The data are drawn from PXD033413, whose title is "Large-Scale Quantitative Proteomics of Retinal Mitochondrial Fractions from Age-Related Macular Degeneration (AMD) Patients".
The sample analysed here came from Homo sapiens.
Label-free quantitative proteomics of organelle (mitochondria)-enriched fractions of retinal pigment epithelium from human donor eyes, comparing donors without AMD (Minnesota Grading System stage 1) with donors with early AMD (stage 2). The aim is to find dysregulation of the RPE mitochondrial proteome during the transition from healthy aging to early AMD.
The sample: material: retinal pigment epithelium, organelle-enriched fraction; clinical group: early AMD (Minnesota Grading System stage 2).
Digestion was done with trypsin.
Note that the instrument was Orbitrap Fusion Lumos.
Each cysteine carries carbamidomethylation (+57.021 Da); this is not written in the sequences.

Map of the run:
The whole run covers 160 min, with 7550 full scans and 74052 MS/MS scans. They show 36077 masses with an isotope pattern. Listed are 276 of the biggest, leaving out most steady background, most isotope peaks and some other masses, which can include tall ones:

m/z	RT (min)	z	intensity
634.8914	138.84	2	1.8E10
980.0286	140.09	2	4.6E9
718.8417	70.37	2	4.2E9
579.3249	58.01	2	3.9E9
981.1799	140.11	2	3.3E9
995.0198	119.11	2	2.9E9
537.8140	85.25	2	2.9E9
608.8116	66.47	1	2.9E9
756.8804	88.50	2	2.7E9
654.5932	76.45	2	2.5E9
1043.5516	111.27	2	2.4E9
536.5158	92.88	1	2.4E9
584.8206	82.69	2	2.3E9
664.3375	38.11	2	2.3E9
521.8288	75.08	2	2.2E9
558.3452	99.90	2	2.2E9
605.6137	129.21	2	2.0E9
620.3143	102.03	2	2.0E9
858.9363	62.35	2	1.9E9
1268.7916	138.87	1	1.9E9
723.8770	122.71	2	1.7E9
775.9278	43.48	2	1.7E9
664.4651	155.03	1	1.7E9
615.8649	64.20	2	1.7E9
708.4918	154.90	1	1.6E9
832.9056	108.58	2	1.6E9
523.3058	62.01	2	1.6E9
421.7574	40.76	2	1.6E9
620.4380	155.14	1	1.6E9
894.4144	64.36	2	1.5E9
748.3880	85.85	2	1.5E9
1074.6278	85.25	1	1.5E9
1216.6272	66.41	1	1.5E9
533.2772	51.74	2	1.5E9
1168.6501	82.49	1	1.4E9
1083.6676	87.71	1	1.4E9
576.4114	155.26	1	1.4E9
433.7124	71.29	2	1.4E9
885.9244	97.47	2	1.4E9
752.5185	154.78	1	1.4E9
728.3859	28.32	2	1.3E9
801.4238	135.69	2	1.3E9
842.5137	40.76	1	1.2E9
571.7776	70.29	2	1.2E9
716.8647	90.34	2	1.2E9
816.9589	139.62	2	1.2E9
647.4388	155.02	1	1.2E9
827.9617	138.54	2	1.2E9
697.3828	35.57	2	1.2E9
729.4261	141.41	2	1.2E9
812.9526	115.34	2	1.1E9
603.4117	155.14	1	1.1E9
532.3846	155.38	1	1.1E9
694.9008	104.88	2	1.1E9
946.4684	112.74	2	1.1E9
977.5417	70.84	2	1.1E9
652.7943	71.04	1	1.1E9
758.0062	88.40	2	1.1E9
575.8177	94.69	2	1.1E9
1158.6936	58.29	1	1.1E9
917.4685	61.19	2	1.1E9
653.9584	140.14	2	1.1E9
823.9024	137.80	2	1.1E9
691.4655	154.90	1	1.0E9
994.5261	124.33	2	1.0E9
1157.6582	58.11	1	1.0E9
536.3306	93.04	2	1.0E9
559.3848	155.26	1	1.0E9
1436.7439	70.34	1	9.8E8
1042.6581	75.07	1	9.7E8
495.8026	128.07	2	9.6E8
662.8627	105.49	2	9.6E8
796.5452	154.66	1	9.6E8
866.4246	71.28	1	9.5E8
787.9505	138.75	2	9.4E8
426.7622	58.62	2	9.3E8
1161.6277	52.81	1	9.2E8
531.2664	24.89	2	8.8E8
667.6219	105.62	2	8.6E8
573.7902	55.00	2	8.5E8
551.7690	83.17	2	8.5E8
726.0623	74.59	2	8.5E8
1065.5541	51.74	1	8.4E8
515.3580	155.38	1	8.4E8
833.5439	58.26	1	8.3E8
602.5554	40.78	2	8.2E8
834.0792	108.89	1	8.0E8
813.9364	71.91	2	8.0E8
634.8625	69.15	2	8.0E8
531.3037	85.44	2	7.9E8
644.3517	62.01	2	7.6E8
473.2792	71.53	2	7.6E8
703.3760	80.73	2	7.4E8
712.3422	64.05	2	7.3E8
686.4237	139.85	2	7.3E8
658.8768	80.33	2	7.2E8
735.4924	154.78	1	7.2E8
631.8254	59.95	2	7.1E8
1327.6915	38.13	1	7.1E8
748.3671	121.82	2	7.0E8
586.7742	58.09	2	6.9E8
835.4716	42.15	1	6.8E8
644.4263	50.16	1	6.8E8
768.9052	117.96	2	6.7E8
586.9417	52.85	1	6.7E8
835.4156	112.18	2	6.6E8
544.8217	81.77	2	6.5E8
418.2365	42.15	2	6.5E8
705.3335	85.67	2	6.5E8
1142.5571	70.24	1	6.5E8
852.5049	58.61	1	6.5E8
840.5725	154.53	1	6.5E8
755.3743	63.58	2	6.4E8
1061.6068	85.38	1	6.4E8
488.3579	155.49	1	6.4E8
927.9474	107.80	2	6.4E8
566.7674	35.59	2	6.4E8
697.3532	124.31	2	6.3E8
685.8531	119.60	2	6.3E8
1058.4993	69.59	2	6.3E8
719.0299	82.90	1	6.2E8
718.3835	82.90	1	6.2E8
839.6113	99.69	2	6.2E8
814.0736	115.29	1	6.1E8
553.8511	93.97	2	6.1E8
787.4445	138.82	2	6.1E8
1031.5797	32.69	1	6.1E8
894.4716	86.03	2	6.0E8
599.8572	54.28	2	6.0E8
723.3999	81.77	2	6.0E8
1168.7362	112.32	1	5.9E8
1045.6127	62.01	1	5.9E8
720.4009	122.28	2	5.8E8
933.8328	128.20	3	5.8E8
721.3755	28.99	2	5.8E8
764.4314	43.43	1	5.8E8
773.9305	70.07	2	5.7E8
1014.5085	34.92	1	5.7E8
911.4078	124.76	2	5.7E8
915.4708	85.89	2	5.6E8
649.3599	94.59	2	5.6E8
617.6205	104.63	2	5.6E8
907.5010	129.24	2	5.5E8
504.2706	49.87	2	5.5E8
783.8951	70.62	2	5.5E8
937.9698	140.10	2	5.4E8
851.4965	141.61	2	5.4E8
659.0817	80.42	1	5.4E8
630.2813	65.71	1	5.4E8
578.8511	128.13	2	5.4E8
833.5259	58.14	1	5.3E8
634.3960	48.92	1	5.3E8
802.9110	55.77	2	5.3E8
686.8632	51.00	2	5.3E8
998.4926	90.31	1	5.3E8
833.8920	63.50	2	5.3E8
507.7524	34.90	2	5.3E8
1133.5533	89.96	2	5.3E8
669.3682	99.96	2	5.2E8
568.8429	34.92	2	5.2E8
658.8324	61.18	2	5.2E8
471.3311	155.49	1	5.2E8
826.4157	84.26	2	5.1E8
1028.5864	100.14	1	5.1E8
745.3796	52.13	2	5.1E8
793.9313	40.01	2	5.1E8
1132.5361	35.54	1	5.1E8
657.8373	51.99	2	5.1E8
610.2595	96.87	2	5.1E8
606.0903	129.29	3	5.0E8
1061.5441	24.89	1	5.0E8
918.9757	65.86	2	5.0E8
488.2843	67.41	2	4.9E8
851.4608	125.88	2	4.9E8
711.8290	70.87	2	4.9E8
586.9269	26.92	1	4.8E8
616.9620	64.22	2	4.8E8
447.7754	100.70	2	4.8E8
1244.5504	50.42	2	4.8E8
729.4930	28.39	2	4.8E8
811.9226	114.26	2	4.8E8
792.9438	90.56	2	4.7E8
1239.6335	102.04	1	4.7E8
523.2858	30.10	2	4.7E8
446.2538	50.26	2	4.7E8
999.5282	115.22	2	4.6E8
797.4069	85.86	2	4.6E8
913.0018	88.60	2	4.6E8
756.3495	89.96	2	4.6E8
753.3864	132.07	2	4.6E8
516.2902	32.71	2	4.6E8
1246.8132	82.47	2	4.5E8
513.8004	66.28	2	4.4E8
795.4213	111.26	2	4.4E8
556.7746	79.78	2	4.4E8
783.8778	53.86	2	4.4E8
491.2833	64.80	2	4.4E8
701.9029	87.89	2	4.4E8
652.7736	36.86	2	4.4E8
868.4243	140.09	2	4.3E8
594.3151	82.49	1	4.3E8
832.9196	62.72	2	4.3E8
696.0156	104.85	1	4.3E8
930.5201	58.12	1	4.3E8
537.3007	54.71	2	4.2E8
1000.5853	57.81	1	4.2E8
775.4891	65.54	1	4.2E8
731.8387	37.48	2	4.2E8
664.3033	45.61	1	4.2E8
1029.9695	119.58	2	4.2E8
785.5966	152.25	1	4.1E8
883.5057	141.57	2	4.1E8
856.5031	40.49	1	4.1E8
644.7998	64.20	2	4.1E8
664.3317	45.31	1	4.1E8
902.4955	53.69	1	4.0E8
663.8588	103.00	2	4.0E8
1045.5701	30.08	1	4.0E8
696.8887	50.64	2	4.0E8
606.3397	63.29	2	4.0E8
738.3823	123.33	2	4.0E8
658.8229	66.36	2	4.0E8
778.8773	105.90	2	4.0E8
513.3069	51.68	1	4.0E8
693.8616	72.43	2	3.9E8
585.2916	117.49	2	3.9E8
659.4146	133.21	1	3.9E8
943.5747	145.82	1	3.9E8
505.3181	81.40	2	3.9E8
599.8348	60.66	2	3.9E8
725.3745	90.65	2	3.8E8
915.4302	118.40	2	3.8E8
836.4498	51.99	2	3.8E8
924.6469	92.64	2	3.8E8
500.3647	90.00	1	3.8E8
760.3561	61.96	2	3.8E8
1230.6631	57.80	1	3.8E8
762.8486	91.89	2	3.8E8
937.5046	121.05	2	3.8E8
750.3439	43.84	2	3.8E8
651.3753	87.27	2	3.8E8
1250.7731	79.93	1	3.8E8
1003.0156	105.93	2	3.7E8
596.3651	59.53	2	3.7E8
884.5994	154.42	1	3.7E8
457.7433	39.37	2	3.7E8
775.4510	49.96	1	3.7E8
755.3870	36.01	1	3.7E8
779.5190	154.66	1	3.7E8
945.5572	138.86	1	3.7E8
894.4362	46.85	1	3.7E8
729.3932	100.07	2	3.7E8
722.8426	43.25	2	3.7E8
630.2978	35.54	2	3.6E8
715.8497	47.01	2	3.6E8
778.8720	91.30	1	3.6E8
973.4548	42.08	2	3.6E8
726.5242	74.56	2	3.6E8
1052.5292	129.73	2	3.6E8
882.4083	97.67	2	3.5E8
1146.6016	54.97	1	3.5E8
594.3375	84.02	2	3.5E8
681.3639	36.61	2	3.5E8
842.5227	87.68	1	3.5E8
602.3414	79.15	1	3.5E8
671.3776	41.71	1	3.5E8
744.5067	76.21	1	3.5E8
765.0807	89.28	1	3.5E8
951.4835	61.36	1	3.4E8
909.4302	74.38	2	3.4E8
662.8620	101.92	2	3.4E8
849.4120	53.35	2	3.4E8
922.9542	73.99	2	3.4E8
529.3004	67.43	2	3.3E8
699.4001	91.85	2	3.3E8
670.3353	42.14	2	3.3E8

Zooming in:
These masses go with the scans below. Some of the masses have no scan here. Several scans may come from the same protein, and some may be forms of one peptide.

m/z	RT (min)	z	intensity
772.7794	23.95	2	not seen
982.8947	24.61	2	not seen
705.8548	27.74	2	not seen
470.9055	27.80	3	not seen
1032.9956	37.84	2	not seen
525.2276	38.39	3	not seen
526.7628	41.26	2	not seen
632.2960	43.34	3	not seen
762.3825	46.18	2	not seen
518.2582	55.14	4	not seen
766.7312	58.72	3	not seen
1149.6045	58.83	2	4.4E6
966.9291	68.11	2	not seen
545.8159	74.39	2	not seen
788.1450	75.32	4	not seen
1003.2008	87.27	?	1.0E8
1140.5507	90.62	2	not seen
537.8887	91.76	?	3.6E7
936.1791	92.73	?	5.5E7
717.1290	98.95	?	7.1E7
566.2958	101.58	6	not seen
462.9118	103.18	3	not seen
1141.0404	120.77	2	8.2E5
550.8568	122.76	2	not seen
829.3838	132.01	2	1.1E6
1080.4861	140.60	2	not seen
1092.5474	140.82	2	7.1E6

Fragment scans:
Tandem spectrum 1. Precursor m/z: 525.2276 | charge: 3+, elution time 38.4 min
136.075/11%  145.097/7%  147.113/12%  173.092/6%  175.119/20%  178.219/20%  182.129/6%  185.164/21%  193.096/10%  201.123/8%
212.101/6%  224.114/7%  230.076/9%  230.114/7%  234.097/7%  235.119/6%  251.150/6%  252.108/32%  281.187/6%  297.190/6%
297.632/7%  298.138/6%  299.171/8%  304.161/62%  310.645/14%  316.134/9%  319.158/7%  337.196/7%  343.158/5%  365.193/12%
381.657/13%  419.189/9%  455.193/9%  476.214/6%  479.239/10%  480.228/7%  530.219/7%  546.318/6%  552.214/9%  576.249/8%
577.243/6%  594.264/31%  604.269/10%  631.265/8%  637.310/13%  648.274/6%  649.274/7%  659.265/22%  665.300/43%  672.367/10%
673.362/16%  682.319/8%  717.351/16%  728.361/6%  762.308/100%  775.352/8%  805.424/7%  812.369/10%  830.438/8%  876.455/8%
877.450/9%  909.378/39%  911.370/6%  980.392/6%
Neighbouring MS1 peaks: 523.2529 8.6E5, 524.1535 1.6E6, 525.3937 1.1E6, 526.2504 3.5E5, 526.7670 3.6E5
Marked peaks: 175.119 is y1 +R, 304.161 is y2 +E, 419.189 is y3 +D, 530.219 is y4 +E[Dehydrated], 631.265 is y5 +T, 316.134 is y5^2, 762.308 is y6 +M, 381.657 is y6^2, 909.378 is y7 +F, 455.193 is y7^2, 252.108 is b3 +GGH, 365.193 is b4 +I, 479.239 is b5 +N, 594.264 is b6 +D, 297.632 is b6^2, 665.300 is b7 +A, 812.369 is b8 +F, 234.097 is b3-H2O, 576.249 is b6-H2O, 577.243 is b6-NH3, 648.274 is b7-NH3, 224.114 is a3, 337.196 is a4, 230.076 is int(ND), 251.150 is int(HI), 343.158 is int(IND)
Peptide candidates:
#1 GGHINDAFMTE[Dehydrated]DER | uncertain
#2 GGHINDAFMT[Dehydrated]EDER | outside chance
#3 GGHINDAFMTED[Dehydrated]ER | outside chance

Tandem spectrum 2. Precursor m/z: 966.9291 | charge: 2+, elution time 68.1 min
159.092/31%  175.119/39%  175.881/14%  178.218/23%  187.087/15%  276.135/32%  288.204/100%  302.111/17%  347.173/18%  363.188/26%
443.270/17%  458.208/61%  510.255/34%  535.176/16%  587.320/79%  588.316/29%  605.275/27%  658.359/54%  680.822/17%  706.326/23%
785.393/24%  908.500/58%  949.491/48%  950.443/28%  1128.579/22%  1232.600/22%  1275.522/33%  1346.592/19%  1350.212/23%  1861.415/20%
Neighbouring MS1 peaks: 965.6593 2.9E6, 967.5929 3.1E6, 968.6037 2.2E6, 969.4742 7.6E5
Marked peaks: 175.119 is y1 +R, 288.204 is y2 +L, 587.320 is y5 +PSD, 658.359 is y6 +A, 908.500 is y8 +HL, 1128.579 is y10 +GY, 1275.522 is b10, 159.092 is imm(W)
Peptide candidates:
#1 EAWEECGYHLAPSDLR | probable

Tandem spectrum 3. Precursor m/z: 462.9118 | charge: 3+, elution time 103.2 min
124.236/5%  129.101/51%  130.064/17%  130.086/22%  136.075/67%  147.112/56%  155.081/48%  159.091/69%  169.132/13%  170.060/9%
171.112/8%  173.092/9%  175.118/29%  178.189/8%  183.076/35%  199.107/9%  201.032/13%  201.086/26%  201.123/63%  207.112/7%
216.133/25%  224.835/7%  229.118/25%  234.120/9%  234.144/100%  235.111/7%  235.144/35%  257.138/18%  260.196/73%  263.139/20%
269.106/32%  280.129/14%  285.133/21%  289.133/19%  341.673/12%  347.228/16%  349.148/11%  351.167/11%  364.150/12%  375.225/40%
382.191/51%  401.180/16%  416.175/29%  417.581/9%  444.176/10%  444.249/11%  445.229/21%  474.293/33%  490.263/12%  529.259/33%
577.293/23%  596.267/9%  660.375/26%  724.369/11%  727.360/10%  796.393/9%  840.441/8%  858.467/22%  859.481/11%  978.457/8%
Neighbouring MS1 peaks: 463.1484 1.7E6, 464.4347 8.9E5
Marked peaks: 147.112 is y1 +K, 260.196 is y2 +L, 375.225 is y3 +D, 474.293 is y4 +V, 660.375 is y5 +W, 858.467 is y7 +PT, 382.191 is b3 +IMH, 529.259 is b4 +F, 727.360 is b6 +PT, 129.101 is y1-H2O, 130.086 is y1-NH3, 401.180 is int(WVD), 416.175 is int(MHF), 159.091 is imm(W)
Peptide candidates:
#1 IMHFPTWVDLK | secure

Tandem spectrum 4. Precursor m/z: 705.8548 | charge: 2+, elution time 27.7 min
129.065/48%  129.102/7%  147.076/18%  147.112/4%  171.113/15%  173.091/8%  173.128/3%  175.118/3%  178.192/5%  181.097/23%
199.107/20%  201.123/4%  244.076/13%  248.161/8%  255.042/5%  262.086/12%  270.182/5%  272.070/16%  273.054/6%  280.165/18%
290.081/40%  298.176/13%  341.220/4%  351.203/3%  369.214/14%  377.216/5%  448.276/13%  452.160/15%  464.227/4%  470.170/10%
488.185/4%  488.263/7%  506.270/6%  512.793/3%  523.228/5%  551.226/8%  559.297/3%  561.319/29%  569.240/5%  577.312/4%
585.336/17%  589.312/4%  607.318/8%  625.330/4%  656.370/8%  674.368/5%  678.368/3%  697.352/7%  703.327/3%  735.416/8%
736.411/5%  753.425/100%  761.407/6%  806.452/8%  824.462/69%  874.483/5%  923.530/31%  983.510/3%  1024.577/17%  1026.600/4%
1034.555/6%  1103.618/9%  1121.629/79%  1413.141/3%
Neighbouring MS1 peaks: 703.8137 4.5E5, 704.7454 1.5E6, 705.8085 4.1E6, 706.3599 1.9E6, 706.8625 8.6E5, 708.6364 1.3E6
Marked peaks: 147.112 is y1 +K, 248.161 is y2 +T, 448.276 is y4 +SL, 585.336 is y5 +H, 656.370 is y6 +A, 753.425 is y7 +P, 377.216 is y7^2, 824.462 is y8 +A, 923.530 is y9 +V, 1024.577 is y10 +T, 512.793 is y10^2, 1121.629 is y11 +P, 561.319 is y11^2, 290.081 is b2 +EC, 488.185 is b4 +PT, 129.102 is y1-H2O, 735.416 is y7-H2O, 806.452 is y8-H2O, 1103.618 is y11-H2O, 272.070 is b2-H2O, 470.170 is b4-H2O, 569.240 is b5-H2O, 262.086 is a2, 171.113 is int(VA), 173.128 is int(TV-CO), 181.097 is int(PT-H2O), 199.107 is int(PT), 201.123 is int(TV), 280.165 is int(PTV-H2O), 298.176 is int(PTV), 369.214 is int(PTVA), 506.270 is int(PAHSL), 607.318 is int(PAHSLT)
Peptide candidates:
#1 ECPTVAPAHSLTK | secure

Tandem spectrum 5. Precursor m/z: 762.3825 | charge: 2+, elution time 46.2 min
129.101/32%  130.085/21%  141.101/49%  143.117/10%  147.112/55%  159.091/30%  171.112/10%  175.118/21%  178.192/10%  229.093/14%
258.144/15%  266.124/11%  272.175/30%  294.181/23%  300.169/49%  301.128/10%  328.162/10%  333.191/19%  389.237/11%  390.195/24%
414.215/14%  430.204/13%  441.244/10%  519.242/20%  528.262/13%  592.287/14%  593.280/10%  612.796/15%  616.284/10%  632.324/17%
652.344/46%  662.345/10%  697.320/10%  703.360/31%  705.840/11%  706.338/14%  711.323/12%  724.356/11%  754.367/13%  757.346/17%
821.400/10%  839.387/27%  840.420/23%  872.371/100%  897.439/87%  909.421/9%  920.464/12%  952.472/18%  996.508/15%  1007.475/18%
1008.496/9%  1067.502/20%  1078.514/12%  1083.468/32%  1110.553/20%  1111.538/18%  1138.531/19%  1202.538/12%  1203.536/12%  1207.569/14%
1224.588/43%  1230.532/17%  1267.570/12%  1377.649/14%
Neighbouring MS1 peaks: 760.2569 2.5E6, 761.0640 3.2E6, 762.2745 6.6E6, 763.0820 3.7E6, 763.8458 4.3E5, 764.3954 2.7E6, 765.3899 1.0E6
Marked peaks: 147.112 is y1 +K, 390.195 is y3 +NE, 519.242 is y4 +E, 632.324 is y5 +L, 703.360 is y6 +A, 840.420 is y7 +H, 897.439 is y8 +G, 996.508 is y9 +V, 1110.553 is y10 +N, 1224.588 is y11 +N, 612.796 is y11^2, 705.840 is y12^2 +W, 300.169 is b2 +LW, 414.215 is b3 +N, 528.262 is b4 +N, 821.400 is b7 +VGH, 1377.649 is b12, 129.101 is y1-H2O, 130.085 is y1-NH3, 258.144 is y2-H2O, 1207.569 is y11-NH3, 697.320 is y12-NH3^2, 272.175 is a2, 229.093 is int(NN), 266.124 is int(GHA), 301.128 is int(WN), 328.162 is int(NNV), 159.091 is imm(W), 706.338 is y12^2+i
Peptide candidates:
#1 LWNNVGHALENEK | secure

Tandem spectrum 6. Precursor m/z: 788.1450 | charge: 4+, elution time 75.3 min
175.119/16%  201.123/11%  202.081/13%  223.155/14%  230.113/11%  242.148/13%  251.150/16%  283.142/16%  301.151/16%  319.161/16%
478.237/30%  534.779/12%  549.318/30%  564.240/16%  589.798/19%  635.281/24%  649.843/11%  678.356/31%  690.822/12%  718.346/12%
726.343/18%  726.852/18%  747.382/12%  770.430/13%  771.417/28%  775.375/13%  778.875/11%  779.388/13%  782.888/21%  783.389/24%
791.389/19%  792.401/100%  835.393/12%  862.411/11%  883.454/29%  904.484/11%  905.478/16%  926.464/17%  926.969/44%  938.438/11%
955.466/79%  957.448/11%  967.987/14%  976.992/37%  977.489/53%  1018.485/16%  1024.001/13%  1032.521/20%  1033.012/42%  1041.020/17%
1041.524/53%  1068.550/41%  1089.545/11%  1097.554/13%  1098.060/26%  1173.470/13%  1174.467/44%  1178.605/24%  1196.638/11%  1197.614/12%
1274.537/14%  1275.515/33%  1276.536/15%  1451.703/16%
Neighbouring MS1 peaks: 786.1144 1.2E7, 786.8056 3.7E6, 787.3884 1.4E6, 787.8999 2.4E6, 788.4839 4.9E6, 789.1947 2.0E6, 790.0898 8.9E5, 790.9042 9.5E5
Marked peaks: 791.389 is y6, 904.484 is y7 +L, 1041.524 is y8 +H, 1178.605 is y9 +H, 589.798 is y9^2, 690.822 is y11^2 +SD, 1451.703 is y12 +A, 726.343 is y12^2, 782.888 is y13^2 +L, 926.464 is y16^2 +SSL, 976.992 is y17^2 +T, 1041.020 is y18^2 +Q, 1097.554 is y19^2 +L, 251.150 is b2 +HL, 549.318 is b5 +GQI, 678.356 is b6 +E, 792.401 is b7 +N, 955.466 is b8 +Y, 478.237 is b8^2, 1068.550 is b9 +L, 534.779 is b9^2, 967.987 is y17-H2O^2, 1032.521 is y18-NH3^2, 775.375 is b7-NH3, 938.438 is b8-NH3, 977.489 is b18-NH3^2, 223.155 is a2, 783.389 is precursor-H2O^4, 201.123 is int(SL), 230.113 is int(QT), 242.148 is int(QI), 926.969 is y16^2+i, 1098.060 is y19^2+i
Peptide candidates:
#1 HLGQIENYLQTSSLLASDHHLTEEERK picked at isotope +1 | secure

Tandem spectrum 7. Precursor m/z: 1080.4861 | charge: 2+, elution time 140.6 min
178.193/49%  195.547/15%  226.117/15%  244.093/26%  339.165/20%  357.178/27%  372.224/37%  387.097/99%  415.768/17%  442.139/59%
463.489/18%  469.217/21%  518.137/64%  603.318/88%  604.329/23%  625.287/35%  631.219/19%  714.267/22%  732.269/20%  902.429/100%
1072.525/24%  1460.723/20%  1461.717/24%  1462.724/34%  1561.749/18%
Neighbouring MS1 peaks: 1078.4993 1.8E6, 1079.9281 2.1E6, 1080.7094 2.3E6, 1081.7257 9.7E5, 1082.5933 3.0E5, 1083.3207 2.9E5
Marked peaks: 603.318 is y5, 902.429 is y8 +PSD, 1072.525 is y10 +GI, 387.097 is b3 +CEN[Ammonia-loss], 518.137 is b4 +M, 631.219 is b5 +I, 732.269 is b6 +T, 244.093 is int(EN), 339.165 is int(IEN-H2O), 357.178 is int(IEN), 625.287 is int(PSDPLD)
Peptide candidates:
#1 CEN[Ammonia-loss]MITIENGIPSDPLDMK | uncertain

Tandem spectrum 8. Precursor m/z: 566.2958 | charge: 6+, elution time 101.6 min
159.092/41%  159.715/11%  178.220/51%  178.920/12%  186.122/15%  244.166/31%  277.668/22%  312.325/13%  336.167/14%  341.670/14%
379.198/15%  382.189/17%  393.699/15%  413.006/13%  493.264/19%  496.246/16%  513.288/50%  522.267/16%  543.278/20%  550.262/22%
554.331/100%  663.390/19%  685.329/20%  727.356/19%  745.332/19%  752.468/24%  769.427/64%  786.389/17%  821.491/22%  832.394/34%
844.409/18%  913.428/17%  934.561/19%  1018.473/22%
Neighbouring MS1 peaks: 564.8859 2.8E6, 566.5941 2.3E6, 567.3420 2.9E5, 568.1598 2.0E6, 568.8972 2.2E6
Marked peaks: 244.166 is y2 +PK, 554.331 is y5 +PVN, 277.668 is y5^2, 752.468 is y7 +VV, 663.390 is y12^2, 769.427 is y14^2 +PD, 513.288 is y14^3, 382.189 is b3 +IMH, 727.356 is b6 +FPT, 913.428 is b7 +W, 186.122 is int(KG), 550.262 is int(PDTVH), 159.092 is imm(W)
Peptide candidates:
#1 IMHFPTWVDLKGEDSVPDTVHHVVVPVNPK | probable

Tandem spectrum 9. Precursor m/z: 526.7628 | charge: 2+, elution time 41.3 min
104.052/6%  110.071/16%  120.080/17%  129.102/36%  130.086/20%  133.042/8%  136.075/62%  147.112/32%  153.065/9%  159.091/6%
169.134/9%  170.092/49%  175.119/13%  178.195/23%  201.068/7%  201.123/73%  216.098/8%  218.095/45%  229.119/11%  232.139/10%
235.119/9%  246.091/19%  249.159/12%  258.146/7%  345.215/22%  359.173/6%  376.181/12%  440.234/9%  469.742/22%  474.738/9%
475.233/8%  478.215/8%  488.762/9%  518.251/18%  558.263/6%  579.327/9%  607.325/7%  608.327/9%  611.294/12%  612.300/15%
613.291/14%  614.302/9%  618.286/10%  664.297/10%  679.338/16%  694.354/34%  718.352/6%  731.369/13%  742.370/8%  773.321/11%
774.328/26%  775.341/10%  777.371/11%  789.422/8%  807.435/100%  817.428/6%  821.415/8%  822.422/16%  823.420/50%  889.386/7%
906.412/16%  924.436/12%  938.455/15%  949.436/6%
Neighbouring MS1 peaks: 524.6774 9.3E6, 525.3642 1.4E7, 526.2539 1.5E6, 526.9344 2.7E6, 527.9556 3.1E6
Marked peaks: 147.112 is y1 +K, 579.327 is y4 +RFE, 694.354 is y5 +D, 807.435 is y6 +L, 469.742 is y7^2 +M, 246.091 is b2 +NM, 359.173 is b3 +L, 777.371 is b6 +DRF, 906.412 is b7 +E, 129.102 is y1-H2O, 130.086 is y1-NH3, 258.146 is y2-H2O, 789.422 is y6-H2O, 889.386 is b7-NH3, 218.095 is a2, 518.251 is precursor-NH3^2, 104.052 is imm(M), 120.080 is imm(F)
Peptide candidates:
#1 NMLDRFEK | secure

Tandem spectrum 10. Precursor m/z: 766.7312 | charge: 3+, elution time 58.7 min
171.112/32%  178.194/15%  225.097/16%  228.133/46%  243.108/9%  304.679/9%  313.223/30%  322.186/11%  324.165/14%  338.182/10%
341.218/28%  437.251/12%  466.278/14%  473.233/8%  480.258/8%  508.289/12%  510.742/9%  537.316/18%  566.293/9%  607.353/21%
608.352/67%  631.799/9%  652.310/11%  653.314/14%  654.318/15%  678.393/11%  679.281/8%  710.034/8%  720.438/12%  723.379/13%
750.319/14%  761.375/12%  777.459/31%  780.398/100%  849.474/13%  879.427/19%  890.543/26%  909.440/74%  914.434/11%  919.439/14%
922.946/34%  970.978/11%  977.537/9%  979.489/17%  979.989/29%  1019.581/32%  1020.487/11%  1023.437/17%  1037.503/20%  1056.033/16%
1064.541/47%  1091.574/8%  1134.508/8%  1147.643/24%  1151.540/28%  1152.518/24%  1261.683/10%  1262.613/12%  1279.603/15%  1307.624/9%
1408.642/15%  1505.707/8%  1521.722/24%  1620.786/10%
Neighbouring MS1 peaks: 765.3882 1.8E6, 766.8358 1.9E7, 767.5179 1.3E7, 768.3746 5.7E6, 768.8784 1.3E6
Marked peaks: 466.278 is y3 +YRK, 537.316 is y4 +A, 608.352 is y5 +A, 304.679 is y5^2, 723.379 is y6 +D, 780.398 is y7 +G, 909.440 is y8 +E, 1037.503 is y9 +Q, 1151.540 is y10 +N, 1279.603 is y11 +Q, 1408.642 is y12 +E, 1521.722 is y13 +L, 761.375 is y13^2, 1620.786 is y14 +V, 879.427 is y15^2 +H, 922.946 is y16^2 +S, 979.489 is y17^2 +I, 1064.541 is y19^2 +GL, 710.034 is y19^3, 171.112 is b2 +AV, 228.133 is b3 +G, 341.218 is b4 +L, 678.393 is b7 +ISH, 777.459 is b8 +V, 890.543 is b9 +L, 1019.581 is b10 +E, 1147.643 is b11 +Q, 1261.683 is b12 +N, 510.742 is y9-NH3^2, 1134.508 is y10-NH3, 914.434 is y16-NH3^2, 970.978 is y17-NH3^2, 1056.033 is y19-NH3^2, 313.223 is a4, 225.097 is int(SH), 243.108 is int(QN), 324.165 is int(SHV), 338.182 is int(ISH), 437.251 is int(ISHV), 979.989 is y17^2+i
Peptide candidates:
#1 AVGLISHVLEQNQEGDAAYRK | secure

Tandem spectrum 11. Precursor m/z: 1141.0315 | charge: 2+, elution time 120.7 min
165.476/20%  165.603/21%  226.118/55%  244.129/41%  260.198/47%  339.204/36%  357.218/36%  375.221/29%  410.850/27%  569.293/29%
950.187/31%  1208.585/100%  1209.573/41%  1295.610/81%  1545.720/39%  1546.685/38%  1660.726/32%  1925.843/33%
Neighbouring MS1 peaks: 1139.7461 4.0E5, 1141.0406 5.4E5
Marked peaks: 260.198 is y2 +LK, 375.221 is y3 +D, 1208.585 is y10, 1295.610 is y11 +S, 1545.720 is y13 +SY, 1660.726 is y14 +D, 244.129 is b2 +DK, 357.218 is b3 +L, 226.118 is b2-H2O, 339.204 is b3-H2O
Peptide candidates:
#1 DKLTYDSYSPDTFLEMDLK | probable

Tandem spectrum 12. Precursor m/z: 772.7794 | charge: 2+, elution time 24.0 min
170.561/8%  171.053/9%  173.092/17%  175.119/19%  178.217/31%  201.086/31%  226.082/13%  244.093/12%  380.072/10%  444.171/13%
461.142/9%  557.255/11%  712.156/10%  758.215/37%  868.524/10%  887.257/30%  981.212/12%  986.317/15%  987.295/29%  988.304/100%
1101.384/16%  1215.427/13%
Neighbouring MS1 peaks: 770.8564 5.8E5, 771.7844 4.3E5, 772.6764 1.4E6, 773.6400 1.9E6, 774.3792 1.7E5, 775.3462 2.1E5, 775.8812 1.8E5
Marked peaks: none made
Peptide candidates: unidentified

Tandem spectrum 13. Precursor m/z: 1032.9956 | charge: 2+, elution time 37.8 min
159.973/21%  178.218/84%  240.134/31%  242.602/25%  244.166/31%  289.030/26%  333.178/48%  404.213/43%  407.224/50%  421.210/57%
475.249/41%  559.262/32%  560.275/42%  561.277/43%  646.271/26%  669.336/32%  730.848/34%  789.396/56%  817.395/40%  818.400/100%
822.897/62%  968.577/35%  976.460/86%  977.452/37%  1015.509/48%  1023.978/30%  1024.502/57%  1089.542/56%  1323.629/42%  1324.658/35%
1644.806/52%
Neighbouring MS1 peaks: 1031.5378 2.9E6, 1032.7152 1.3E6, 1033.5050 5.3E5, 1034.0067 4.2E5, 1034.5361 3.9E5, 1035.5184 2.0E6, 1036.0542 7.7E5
Marked peaks: 333.178 is y3 +GEK, 404.213 is y4 +A, 475.249 is y5 +A, 1323.629 is y13, 730.848 is y14^2 +H, 1644.806 is y16 +PS, 822.897 is y16^2, 421.210 is b3 +EKY, 976.460 is b8, 1089.542 is b9 +I, 240.134 is b2-H2O, 1023.978 is precursor-H2O^2, 1024.502 is precursor-NH3^2, 669.336 is int(PSHSFI)
Peptide candidates:
#1 EKYPSHSFIGEESVAAGEK | probable

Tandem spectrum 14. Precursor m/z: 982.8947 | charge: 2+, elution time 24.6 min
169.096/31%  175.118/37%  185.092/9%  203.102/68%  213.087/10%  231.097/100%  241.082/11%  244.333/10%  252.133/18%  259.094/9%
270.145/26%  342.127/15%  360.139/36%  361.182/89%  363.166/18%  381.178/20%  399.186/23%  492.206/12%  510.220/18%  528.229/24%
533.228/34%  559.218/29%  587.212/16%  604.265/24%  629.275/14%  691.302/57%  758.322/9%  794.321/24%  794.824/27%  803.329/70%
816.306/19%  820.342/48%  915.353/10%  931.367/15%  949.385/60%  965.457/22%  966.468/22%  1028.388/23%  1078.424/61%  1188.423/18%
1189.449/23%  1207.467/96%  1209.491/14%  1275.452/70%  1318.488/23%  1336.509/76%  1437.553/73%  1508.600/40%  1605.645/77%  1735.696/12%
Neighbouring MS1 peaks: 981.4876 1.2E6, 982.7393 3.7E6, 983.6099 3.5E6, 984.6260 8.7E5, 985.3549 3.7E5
Marked peaks: 175.118 is y1 +R, 361.182 is y3 +GE, 533.228 is y5 +GD, 604.265 is y6 +A, 691.302 is y7 +S, 820.342 is y8 +E, 949.385 is y9 +E, 1078.424 is y10 +E, 1207.467 is y11 +E, 1336.509 is y12 +E, 1437.553 is y13 +T, 1508.600 is y14 +A, 1605.645 is y15 +P, 803.329 is y15^2, 231.097 is b2 +TE, 360.139 is b3 +E, 528.229 is b5 +PA, 629.275 is b6 +T, 758.322 is b7 +E, 931.367 is y9-H2O, 1189.449 is y11-H2O, 1318.488 is y12-H2O, 794.321 is y15-H2O^2, 794.824 is y15-NH3^2, 213.087 is b2-H2O, 342.127 is b3-H2O, 510.220 is b5-H2O, 203.102 is a2, 169.096 is int(PA), 241.082 is int(EE-H2O), 252.133 is int(PAT-H2O), 259.094 is int(EE), 270.145 is int(PAT), 399.186 is int(EPAT)
Peptide candidates:
#1 TEEPATEEEEESAGDGER | secure

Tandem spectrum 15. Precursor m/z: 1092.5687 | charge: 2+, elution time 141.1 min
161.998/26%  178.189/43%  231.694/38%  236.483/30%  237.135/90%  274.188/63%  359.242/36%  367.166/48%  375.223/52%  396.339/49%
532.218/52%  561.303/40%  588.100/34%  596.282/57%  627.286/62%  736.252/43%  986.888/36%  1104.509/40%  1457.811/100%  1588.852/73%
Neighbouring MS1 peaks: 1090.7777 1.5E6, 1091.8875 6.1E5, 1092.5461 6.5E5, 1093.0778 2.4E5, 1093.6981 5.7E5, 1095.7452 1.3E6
Marked peaks: 274.188 is y2 +VR, 1457.811 is y13, 1588.852 is y14 +M, 237.135 is b2 +VH, 596.282 is b5 +MEV
Peptide candidates:
#1 VHMEVMPLFAGYLPLPDVR | uncertain

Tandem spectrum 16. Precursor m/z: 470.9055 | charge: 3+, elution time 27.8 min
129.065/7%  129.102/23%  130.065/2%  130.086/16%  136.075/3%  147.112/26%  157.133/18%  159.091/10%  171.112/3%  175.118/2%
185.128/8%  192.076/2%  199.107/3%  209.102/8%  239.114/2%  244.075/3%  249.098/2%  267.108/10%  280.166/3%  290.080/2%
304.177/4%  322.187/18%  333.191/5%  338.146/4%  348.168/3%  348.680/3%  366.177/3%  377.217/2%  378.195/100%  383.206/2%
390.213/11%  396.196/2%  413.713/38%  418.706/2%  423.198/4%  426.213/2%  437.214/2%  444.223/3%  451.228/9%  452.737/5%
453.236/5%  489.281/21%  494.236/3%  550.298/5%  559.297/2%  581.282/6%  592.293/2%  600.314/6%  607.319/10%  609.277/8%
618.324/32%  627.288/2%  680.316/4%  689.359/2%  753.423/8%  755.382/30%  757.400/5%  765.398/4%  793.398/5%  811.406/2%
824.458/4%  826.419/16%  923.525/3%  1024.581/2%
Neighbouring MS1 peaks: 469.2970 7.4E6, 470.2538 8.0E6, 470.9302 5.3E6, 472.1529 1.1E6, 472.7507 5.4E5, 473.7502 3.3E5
The same neutral mass as scan 4, in a different charge state and at about the same time. Shared peaks include that scan's b2, y1, y7, y7^2, y8, y9 and y10.
Marked peaks: 147.112 is y1 +K, 753.423 is y7, 377.217 is y7^2, 824.458 is y8 +A, 923.525 is y9 +V, 1024.581 is y10 +T, 290.080 is b2 +EC, 129.102 is y1-H2O, 130.086 is y1-NH3
Peptide candidates:
#1 ECPTVAPAHSLTK | probable
Probably mixed in: LAHEVGWK, 2+, precursor 470.26. Ions: 185.128 is b2, 322.187 is b3, 333.191 is y2, 390.213 is y3, 451.228 is b4, 489.281 is y4, 550.298 is b5, 607.319 is b6, 618.324 is y5, 755.382 is y6, 793.398 is b7, 826.419 is y7

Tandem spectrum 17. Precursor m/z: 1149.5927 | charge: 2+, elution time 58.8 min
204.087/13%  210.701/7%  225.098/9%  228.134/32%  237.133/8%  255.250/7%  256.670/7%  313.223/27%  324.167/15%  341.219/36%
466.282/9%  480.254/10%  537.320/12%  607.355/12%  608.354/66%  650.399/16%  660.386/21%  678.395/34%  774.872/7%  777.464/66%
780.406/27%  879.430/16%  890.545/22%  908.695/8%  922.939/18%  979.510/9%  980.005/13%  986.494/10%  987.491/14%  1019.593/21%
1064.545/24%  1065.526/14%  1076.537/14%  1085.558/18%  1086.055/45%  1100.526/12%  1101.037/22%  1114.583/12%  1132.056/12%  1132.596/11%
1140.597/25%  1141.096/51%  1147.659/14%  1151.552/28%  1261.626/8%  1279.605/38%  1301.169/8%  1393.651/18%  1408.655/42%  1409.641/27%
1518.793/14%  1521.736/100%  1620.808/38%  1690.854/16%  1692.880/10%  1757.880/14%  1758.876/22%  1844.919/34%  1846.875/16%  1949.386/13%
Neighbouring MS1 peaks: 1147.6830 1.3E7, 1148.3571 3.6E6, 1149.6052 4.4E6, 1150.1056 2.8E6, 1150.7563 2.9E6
Same neutral mass as scan 10, in a different charge state and at about the same time. The peaks in common include scan 10's y10, y11, y12, y13, y14, y15^2, y16^2 and y19^2.
Marked peaks: 466.282 is y3 +YRK, 537.320 is y4 +A, 608.354 is y5 +A, 780.406 is y7 +GD, 1151.552 is y10 +NQE, 1279.605 is y11 +Q, 1408.655 is y12 +E, 1521.736 is y13 +L, 1620.808 is y14 +V, 1757.880 is y15 +H, 879.430 is y15^2, 1844.919 is y16 +S, 922.939 is y16^2, 1064.545 is y19^2 +GLI, 228.134 is b3 +AVG, 341.219 is b4 +L, 678.395 is b7 +ISH, 777.464 is b8 +V, 890.545 is b9 +L, 1019.593 is b10 +E, 1147.659 is b11 +Q, 1518.793 is b14 +NQE, 1690.854 is b16 +GD, 1076.537 is b20^2, 660.386 is b7-H2O, 313.223 is a4, 650.399 is a7, 1140.597 is precursor-H2O^2, 1141.096 is precursor-NH3^2, 225.098 is int(SH), 324.167 is int(SHV), 1758.876 is y15+i
Peptide candidates:
#1 AVGLISHVLEQNQEGDAAYRK | secure

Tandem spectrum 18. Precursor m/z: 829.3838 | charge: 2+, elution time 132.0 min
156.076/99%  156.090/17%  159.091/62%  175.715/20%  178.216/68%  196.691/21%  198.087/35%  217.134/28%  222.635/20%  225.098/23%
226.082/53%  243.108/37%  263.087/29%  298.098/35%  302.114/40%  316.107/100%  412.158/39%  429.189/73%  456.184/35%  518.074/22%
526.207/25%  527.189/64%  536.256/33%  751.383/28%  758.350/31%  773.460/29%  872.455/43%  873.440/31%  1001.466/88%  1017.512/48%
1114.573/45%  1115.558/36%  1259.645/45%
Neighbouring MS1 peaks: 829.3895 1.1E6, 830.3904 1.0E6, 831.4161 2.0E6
Marked peaks: 156.076 is y1 +H, 316.107 is y2 +C, 758.350 is y6, 243.108 is b2 +QN, 429.189 is b3 +W, 1001.466 is b9, 298.098 is y2-H2O, 225.098 is b2-H2O, 226.082 is b2-NH3, 412.158 is b3-NH3, 526.207 is b4-H2O, 527.189 is b4-NH3, 302.114 is int(WD), 159.091 is imm(W)
Peptide candidates:
#1 QNWDLGSVTDILCH | secure

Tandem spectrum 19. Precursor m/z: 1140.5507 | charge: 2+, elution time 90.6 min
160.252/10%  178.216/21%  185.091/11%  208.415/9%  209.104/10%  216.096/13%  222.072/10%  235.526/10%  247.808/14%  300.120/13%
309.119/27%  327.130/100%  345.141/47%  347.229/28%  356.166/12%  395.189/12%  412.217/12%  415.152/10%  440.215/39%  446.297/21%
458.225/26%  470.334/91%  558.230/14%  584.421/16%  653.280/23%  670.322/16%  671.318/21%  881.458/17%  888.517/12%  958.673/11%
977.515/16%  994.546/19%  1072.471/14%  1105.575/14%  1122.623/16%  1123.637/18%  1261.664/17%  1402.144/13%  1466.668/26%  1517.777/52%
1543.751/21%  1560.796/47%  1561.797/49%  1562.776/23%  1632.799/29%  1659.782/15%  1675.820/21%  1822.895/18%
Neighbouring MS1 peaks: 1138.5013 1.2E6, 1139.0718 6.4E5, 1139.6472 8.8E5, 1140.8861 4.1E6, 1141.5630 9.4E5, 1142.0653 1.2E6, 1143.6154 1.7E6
Marked peaks: 347.229 is y3 +TVK, 446.297 is y4 +V, 1261.664 is y11, 1560.796 is y14 +PSD, 1675.820 is y15 +D, 1822.895 is y16 +F, 345.141 is b3 +ESQ, 458.225 is b4 +L, 1543.751 is y14-NH3, 327.130 is b3-H2O, 440.215 is b4-H2O, 300.120 is int(DPS), 1561.797 is y14+i
Peptide candidates:
#1 ESQLFDPSDLQDTSNR[Deamidated]VTVK | probable

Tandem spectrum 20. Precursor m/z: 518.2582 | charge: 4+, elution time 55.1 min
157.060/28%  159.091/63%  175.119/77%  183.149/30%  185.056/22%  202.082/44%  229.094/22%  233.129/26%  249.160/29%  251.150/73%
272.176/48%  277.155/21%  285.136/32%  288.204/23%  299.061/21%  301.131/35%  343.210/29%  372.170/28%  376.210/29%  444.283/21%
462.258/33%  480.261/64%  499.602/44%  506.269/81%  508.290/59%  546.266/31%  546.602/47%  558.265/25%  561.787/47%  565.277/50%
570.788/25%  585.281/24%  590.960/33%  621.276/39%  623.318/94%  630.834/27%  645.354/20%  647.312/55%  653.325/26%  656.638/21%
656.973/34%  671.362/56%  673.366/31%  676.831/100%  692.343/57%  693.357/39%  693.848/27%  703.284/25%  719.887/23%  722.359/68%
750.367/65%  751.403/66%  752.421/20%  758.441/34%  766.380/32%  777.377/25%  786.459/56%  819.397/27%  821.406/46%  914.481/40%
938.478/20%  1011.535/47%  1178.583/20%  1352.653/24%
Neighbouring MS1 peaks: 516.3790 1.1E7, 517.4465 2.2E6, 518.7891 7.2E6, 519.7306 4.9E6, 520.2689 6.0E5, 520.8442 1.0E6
Against scan 5, the neutral mass is about 546.25 Da heavier. Shared peaks include scan 5's b7. Shifted by that mass: that scan's y1 to 693.357 (y5 here), y5 to 1178.583 (y9 here).
Marked peaks: 175.119 is y1 +R, 565.277 is y4 +NFE, 693.357 is y5 +K, 1178.583 is y9, 693.848 is y11^2 +HA, 722.359 is y12^2 +G, 590.960 is y15^3 +NNV, 821.406 is b7, 272.176 is a2, 159.091 is imm(W)
Peptide candidates:
#1 LWNNVGHALENEKNFER | secure

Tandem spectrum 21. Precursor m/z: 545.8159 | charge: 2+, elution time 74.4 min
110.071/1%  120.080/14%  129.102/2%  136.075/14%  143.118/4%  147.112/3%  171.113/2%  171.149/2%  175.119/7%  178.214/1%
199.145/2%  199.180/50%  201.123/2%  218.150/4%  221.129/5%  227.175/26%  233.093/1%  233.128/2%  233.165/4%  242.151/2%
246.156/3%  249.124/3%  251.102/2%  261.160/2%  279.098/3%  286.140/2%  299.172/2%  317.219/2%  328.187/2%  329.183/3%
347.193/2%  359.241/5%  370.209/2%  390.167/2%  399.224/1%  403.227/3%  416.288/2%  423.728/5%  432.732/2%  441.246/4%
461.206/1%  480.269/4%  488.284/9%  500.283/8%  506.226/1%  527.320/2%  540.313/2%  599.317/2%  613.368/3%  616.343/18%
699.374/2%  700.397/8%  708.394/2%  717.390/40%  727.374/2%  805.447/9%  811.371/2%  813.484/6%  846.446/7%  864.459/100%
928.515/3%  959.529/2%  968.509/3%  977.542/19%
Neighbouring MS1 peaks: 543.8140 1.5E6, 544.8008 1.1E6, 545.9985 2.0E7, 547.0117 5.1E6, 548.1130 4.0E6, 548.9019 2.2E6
Marked peaks: 147.112 is y1 +K, 218.150 is y2 +A, 347.193 is y3 +E, 717.390 is y6 +NQK, 864.459 is y7 +F, 432.732 is y7^2, 977.542 is y8 +I, 227.175 is b2 +LI, 488.284 is b4 +FN, 616.343 is b5 +Q, 129.102 is y1-H2O, 201.123 is y2-NH3, 329.183 is y3-H2O, 699.374 is y6-H2O, 846.446 is y7-H2O, 423.728 is y7-H2O^2, 959.529 is y8-H2O, 480.269 is y8-H2O^2, 599.317 is b5-NH3, 199.180 is a2, 233.165 is int(IF-CO), 261.160 is int(IF), 120.080 is imm(F)
Peptide candidates:
#1 LIFNQKEAK | secure
Probably mixed in: YDLSLPVER, 2+, precursor 546.29. Ions: 175.119 is y1, 279.098 is b2, 403.227 is y3, 500.283 is y4, 613.368 is y5, 700.397 is y6, 813.484 is y7, 928.515 is y8

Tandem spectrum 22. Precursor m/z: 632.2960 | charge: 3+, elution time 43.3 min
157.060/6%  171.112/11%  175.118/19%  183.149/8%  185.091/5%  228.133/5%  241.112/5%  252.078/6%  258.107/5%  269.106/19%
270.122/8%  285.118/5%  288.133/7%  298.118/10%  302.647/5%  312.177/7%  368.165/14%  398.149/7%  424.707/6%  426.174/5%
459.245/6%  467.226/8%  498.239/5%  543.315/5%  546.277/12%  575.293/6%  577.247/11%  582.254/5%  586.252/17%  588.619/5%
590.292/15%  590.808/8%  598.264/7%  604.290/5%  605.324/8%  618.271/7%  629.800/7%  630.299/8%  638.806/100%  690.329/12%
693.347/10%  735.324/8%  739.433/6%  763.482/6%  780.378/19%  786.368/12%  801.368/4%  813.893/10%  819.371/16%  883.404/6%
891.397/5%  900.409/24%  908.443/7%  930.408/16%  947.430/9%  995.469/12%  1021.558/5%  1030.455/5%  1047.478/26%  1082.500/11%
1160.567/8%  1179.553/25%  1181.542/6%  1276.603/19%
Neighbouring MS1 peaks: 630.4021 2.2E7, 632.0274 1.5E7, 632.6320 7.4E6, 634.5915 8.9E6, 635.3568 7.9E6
Marked peaks: 175.118 is y1 +R, 312.177 is y2 +H, 586.252 is y4 +CN, 786.368 is y6 +SI, 900.409 is y7 +N, 1047.478 is y8 +F, 1160.567 is y9 +L, 813.893 is y13^2, 588.619 is y14^3 +H, 269.106 is b2 +MH, 398.149 is b3 +E, 598.264 is b5 +SL, 735.324 is b6 +H, 368.165 is b6^2, 424.707 is b7^2 +L, 995.469 is b8 +F, 498.239 is b8^2, 285.118 is y4-NH3^2, 1030.455 is y8-NH3, 241.112 is a2, 467.226 is int(HESL)
Peptide candidates:
#1 MHESLHLFNSICNHR | secure
Probably mixed in: LGGSTSDPPSSQSFSFHR, 3+, precursor 631.96. Ions: 171.112 is b2, 228.133 is b3, 459.245 is y3, 546.277 is y4, 618.271 is b7, 693.347 is y5, 780.378 is y6, 1082.500 is y9, 1179.553 is y10, 1276.603 is y11

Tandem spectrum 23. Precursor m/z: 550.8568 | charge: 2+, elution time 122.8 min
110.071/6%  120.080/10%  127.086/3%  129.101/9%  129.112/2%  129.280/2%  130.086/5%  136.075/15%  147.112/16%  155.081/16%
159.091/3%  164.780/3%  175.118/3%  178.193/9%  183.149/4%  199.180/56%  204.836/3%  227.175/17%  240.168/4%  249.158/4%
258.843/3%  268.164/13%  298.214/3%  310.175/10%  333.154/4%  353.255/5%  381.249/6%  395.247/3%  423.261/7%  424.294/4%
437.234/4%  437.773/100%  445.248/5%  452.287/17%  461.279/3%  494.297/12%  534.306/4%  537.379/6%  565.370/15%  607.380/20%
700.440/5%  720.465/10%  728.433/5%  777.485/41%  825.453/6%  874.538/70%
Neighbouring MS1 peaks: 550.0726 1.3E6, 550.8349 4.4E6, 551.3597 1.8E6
Marked peaks: 147.112 is y1 +K, 310.175 is y2 +Y, 423.261 is y3 +L, 494.297 is y4 +A, 607.380 is y5 +L, 720.465 is y6 +I, 777.485 is y7 +G, 874.538 is y8 +P, 437.773 is y8^2, 227.175 is b2 +LL, 381.249 is b4 +PG, 129.101 is y1-H2O, 130.086 is y1-NH3, 199.180 is a2, 353.255 is a4, 127.086 is int(PG-CO), 155.081 is int(PG), 268.164 is int(LPG), 298.214 is int(ILA), 452.287 is int(PGILA), 565.370 is int(PGILAL), 136.075 is imm(Y)
Peptide candidates:
#1 LLPGILALYK | secure

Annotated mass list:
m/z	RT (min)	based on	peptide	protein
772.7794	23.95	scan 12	not assigned	-
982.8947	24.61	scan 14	TEEPATEEEEESAGDGER	STRIP2
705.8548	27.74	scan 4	ECPTVAPAHSLTK	LIMCH1
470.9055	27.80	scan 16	ECPTVAPAHSLTK	LIMCH1
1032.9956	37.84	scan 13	EKYPSHSFIGEESVAAGEK	IMPA1
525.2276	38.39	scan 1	GGHINDAFMTE[Dehydrated]DER (site uncertain)	CLTRN
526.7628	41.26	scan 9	NMLDRFEK	KXD1
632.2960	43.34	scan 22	MHESLHLFNSICNHR	GNAT1
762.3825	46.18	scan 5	LWNNVGHALENEK	TMTC3
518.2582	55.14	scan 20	LWNNVGHALENEKNFER	TMTC3
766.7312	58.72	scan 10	AVGLISHVLEQNQEGDAAYRK	AUH
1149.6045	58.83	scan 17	AVGLISHVLEQNQEGDAAYRK	AUH
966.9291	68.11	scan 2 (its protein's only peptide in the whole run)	EAWEECGYHLAPSDLR	NUDT14 (rests on one peptide)
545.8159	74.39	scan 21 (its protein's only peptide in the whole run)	LIFNQKEAK	GPRASP3 (rests on one peptide)
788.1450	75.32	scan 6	HLGQIENYLQTSSLLASDHHLTEEERK picked at isotope +1	TRAPPC10
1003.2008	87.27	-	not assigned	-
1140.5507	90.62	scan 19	ESQLFDPSDLQDTSNR[Deamidated]VTVK	LIMCH1
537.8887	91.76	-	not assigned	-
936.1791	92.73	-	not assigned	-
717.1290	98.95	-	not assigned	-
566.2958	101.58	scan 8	IMHFPTWVDLKGEDSVPDTVHHVVVPVNPK	DDX1
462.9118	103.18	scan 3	IMHFPTWVDLK	DDX1
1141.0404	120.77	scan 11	DKLTYDSYSPDTFLEMDLK	MAN2A1
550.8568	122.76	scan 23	LLPGILALYK	MROH1
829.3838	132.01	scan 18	QNWDLGSVTDILCH	MAN2A1
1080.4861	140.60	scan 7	CEN[Ammonia-loss]MITIENGIPSDPLDMK (only a guess)	CLTRN, if the peptide is right
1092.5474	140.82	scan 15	VHMEVMPLFAGYLPLPDVR (uncertain)	TRAPPC10, if the peptide is right

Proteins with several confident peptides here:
- Scans 3 and 8: 2 peptides of ATP-dependent RNA helicase DDX1 (DDX1, Q92499). These scans cover residues 422-451 of its 740 residues.
- Scans 4, 16 and 19: 2 peptides of LIM and calponin homology domains-containing protein 1 (LIMCH1, Q9UPQ0). These scans cover residues 96-115 and 576-588 of its 1083 residues.
- Scans 5 and 20: 2 peptides of Protein O-mannosyl-transferase TMTC3 (TMTC3, Q6ZXV5). These scans cover residues 448-464 of its 915 residues.
- Scans 11 and 18: 2 peptides of Alpha-mannosidase 2 (MAN2A1, Q16706). These scans cover residues 334-347 and 610-628 of its 1144 residues.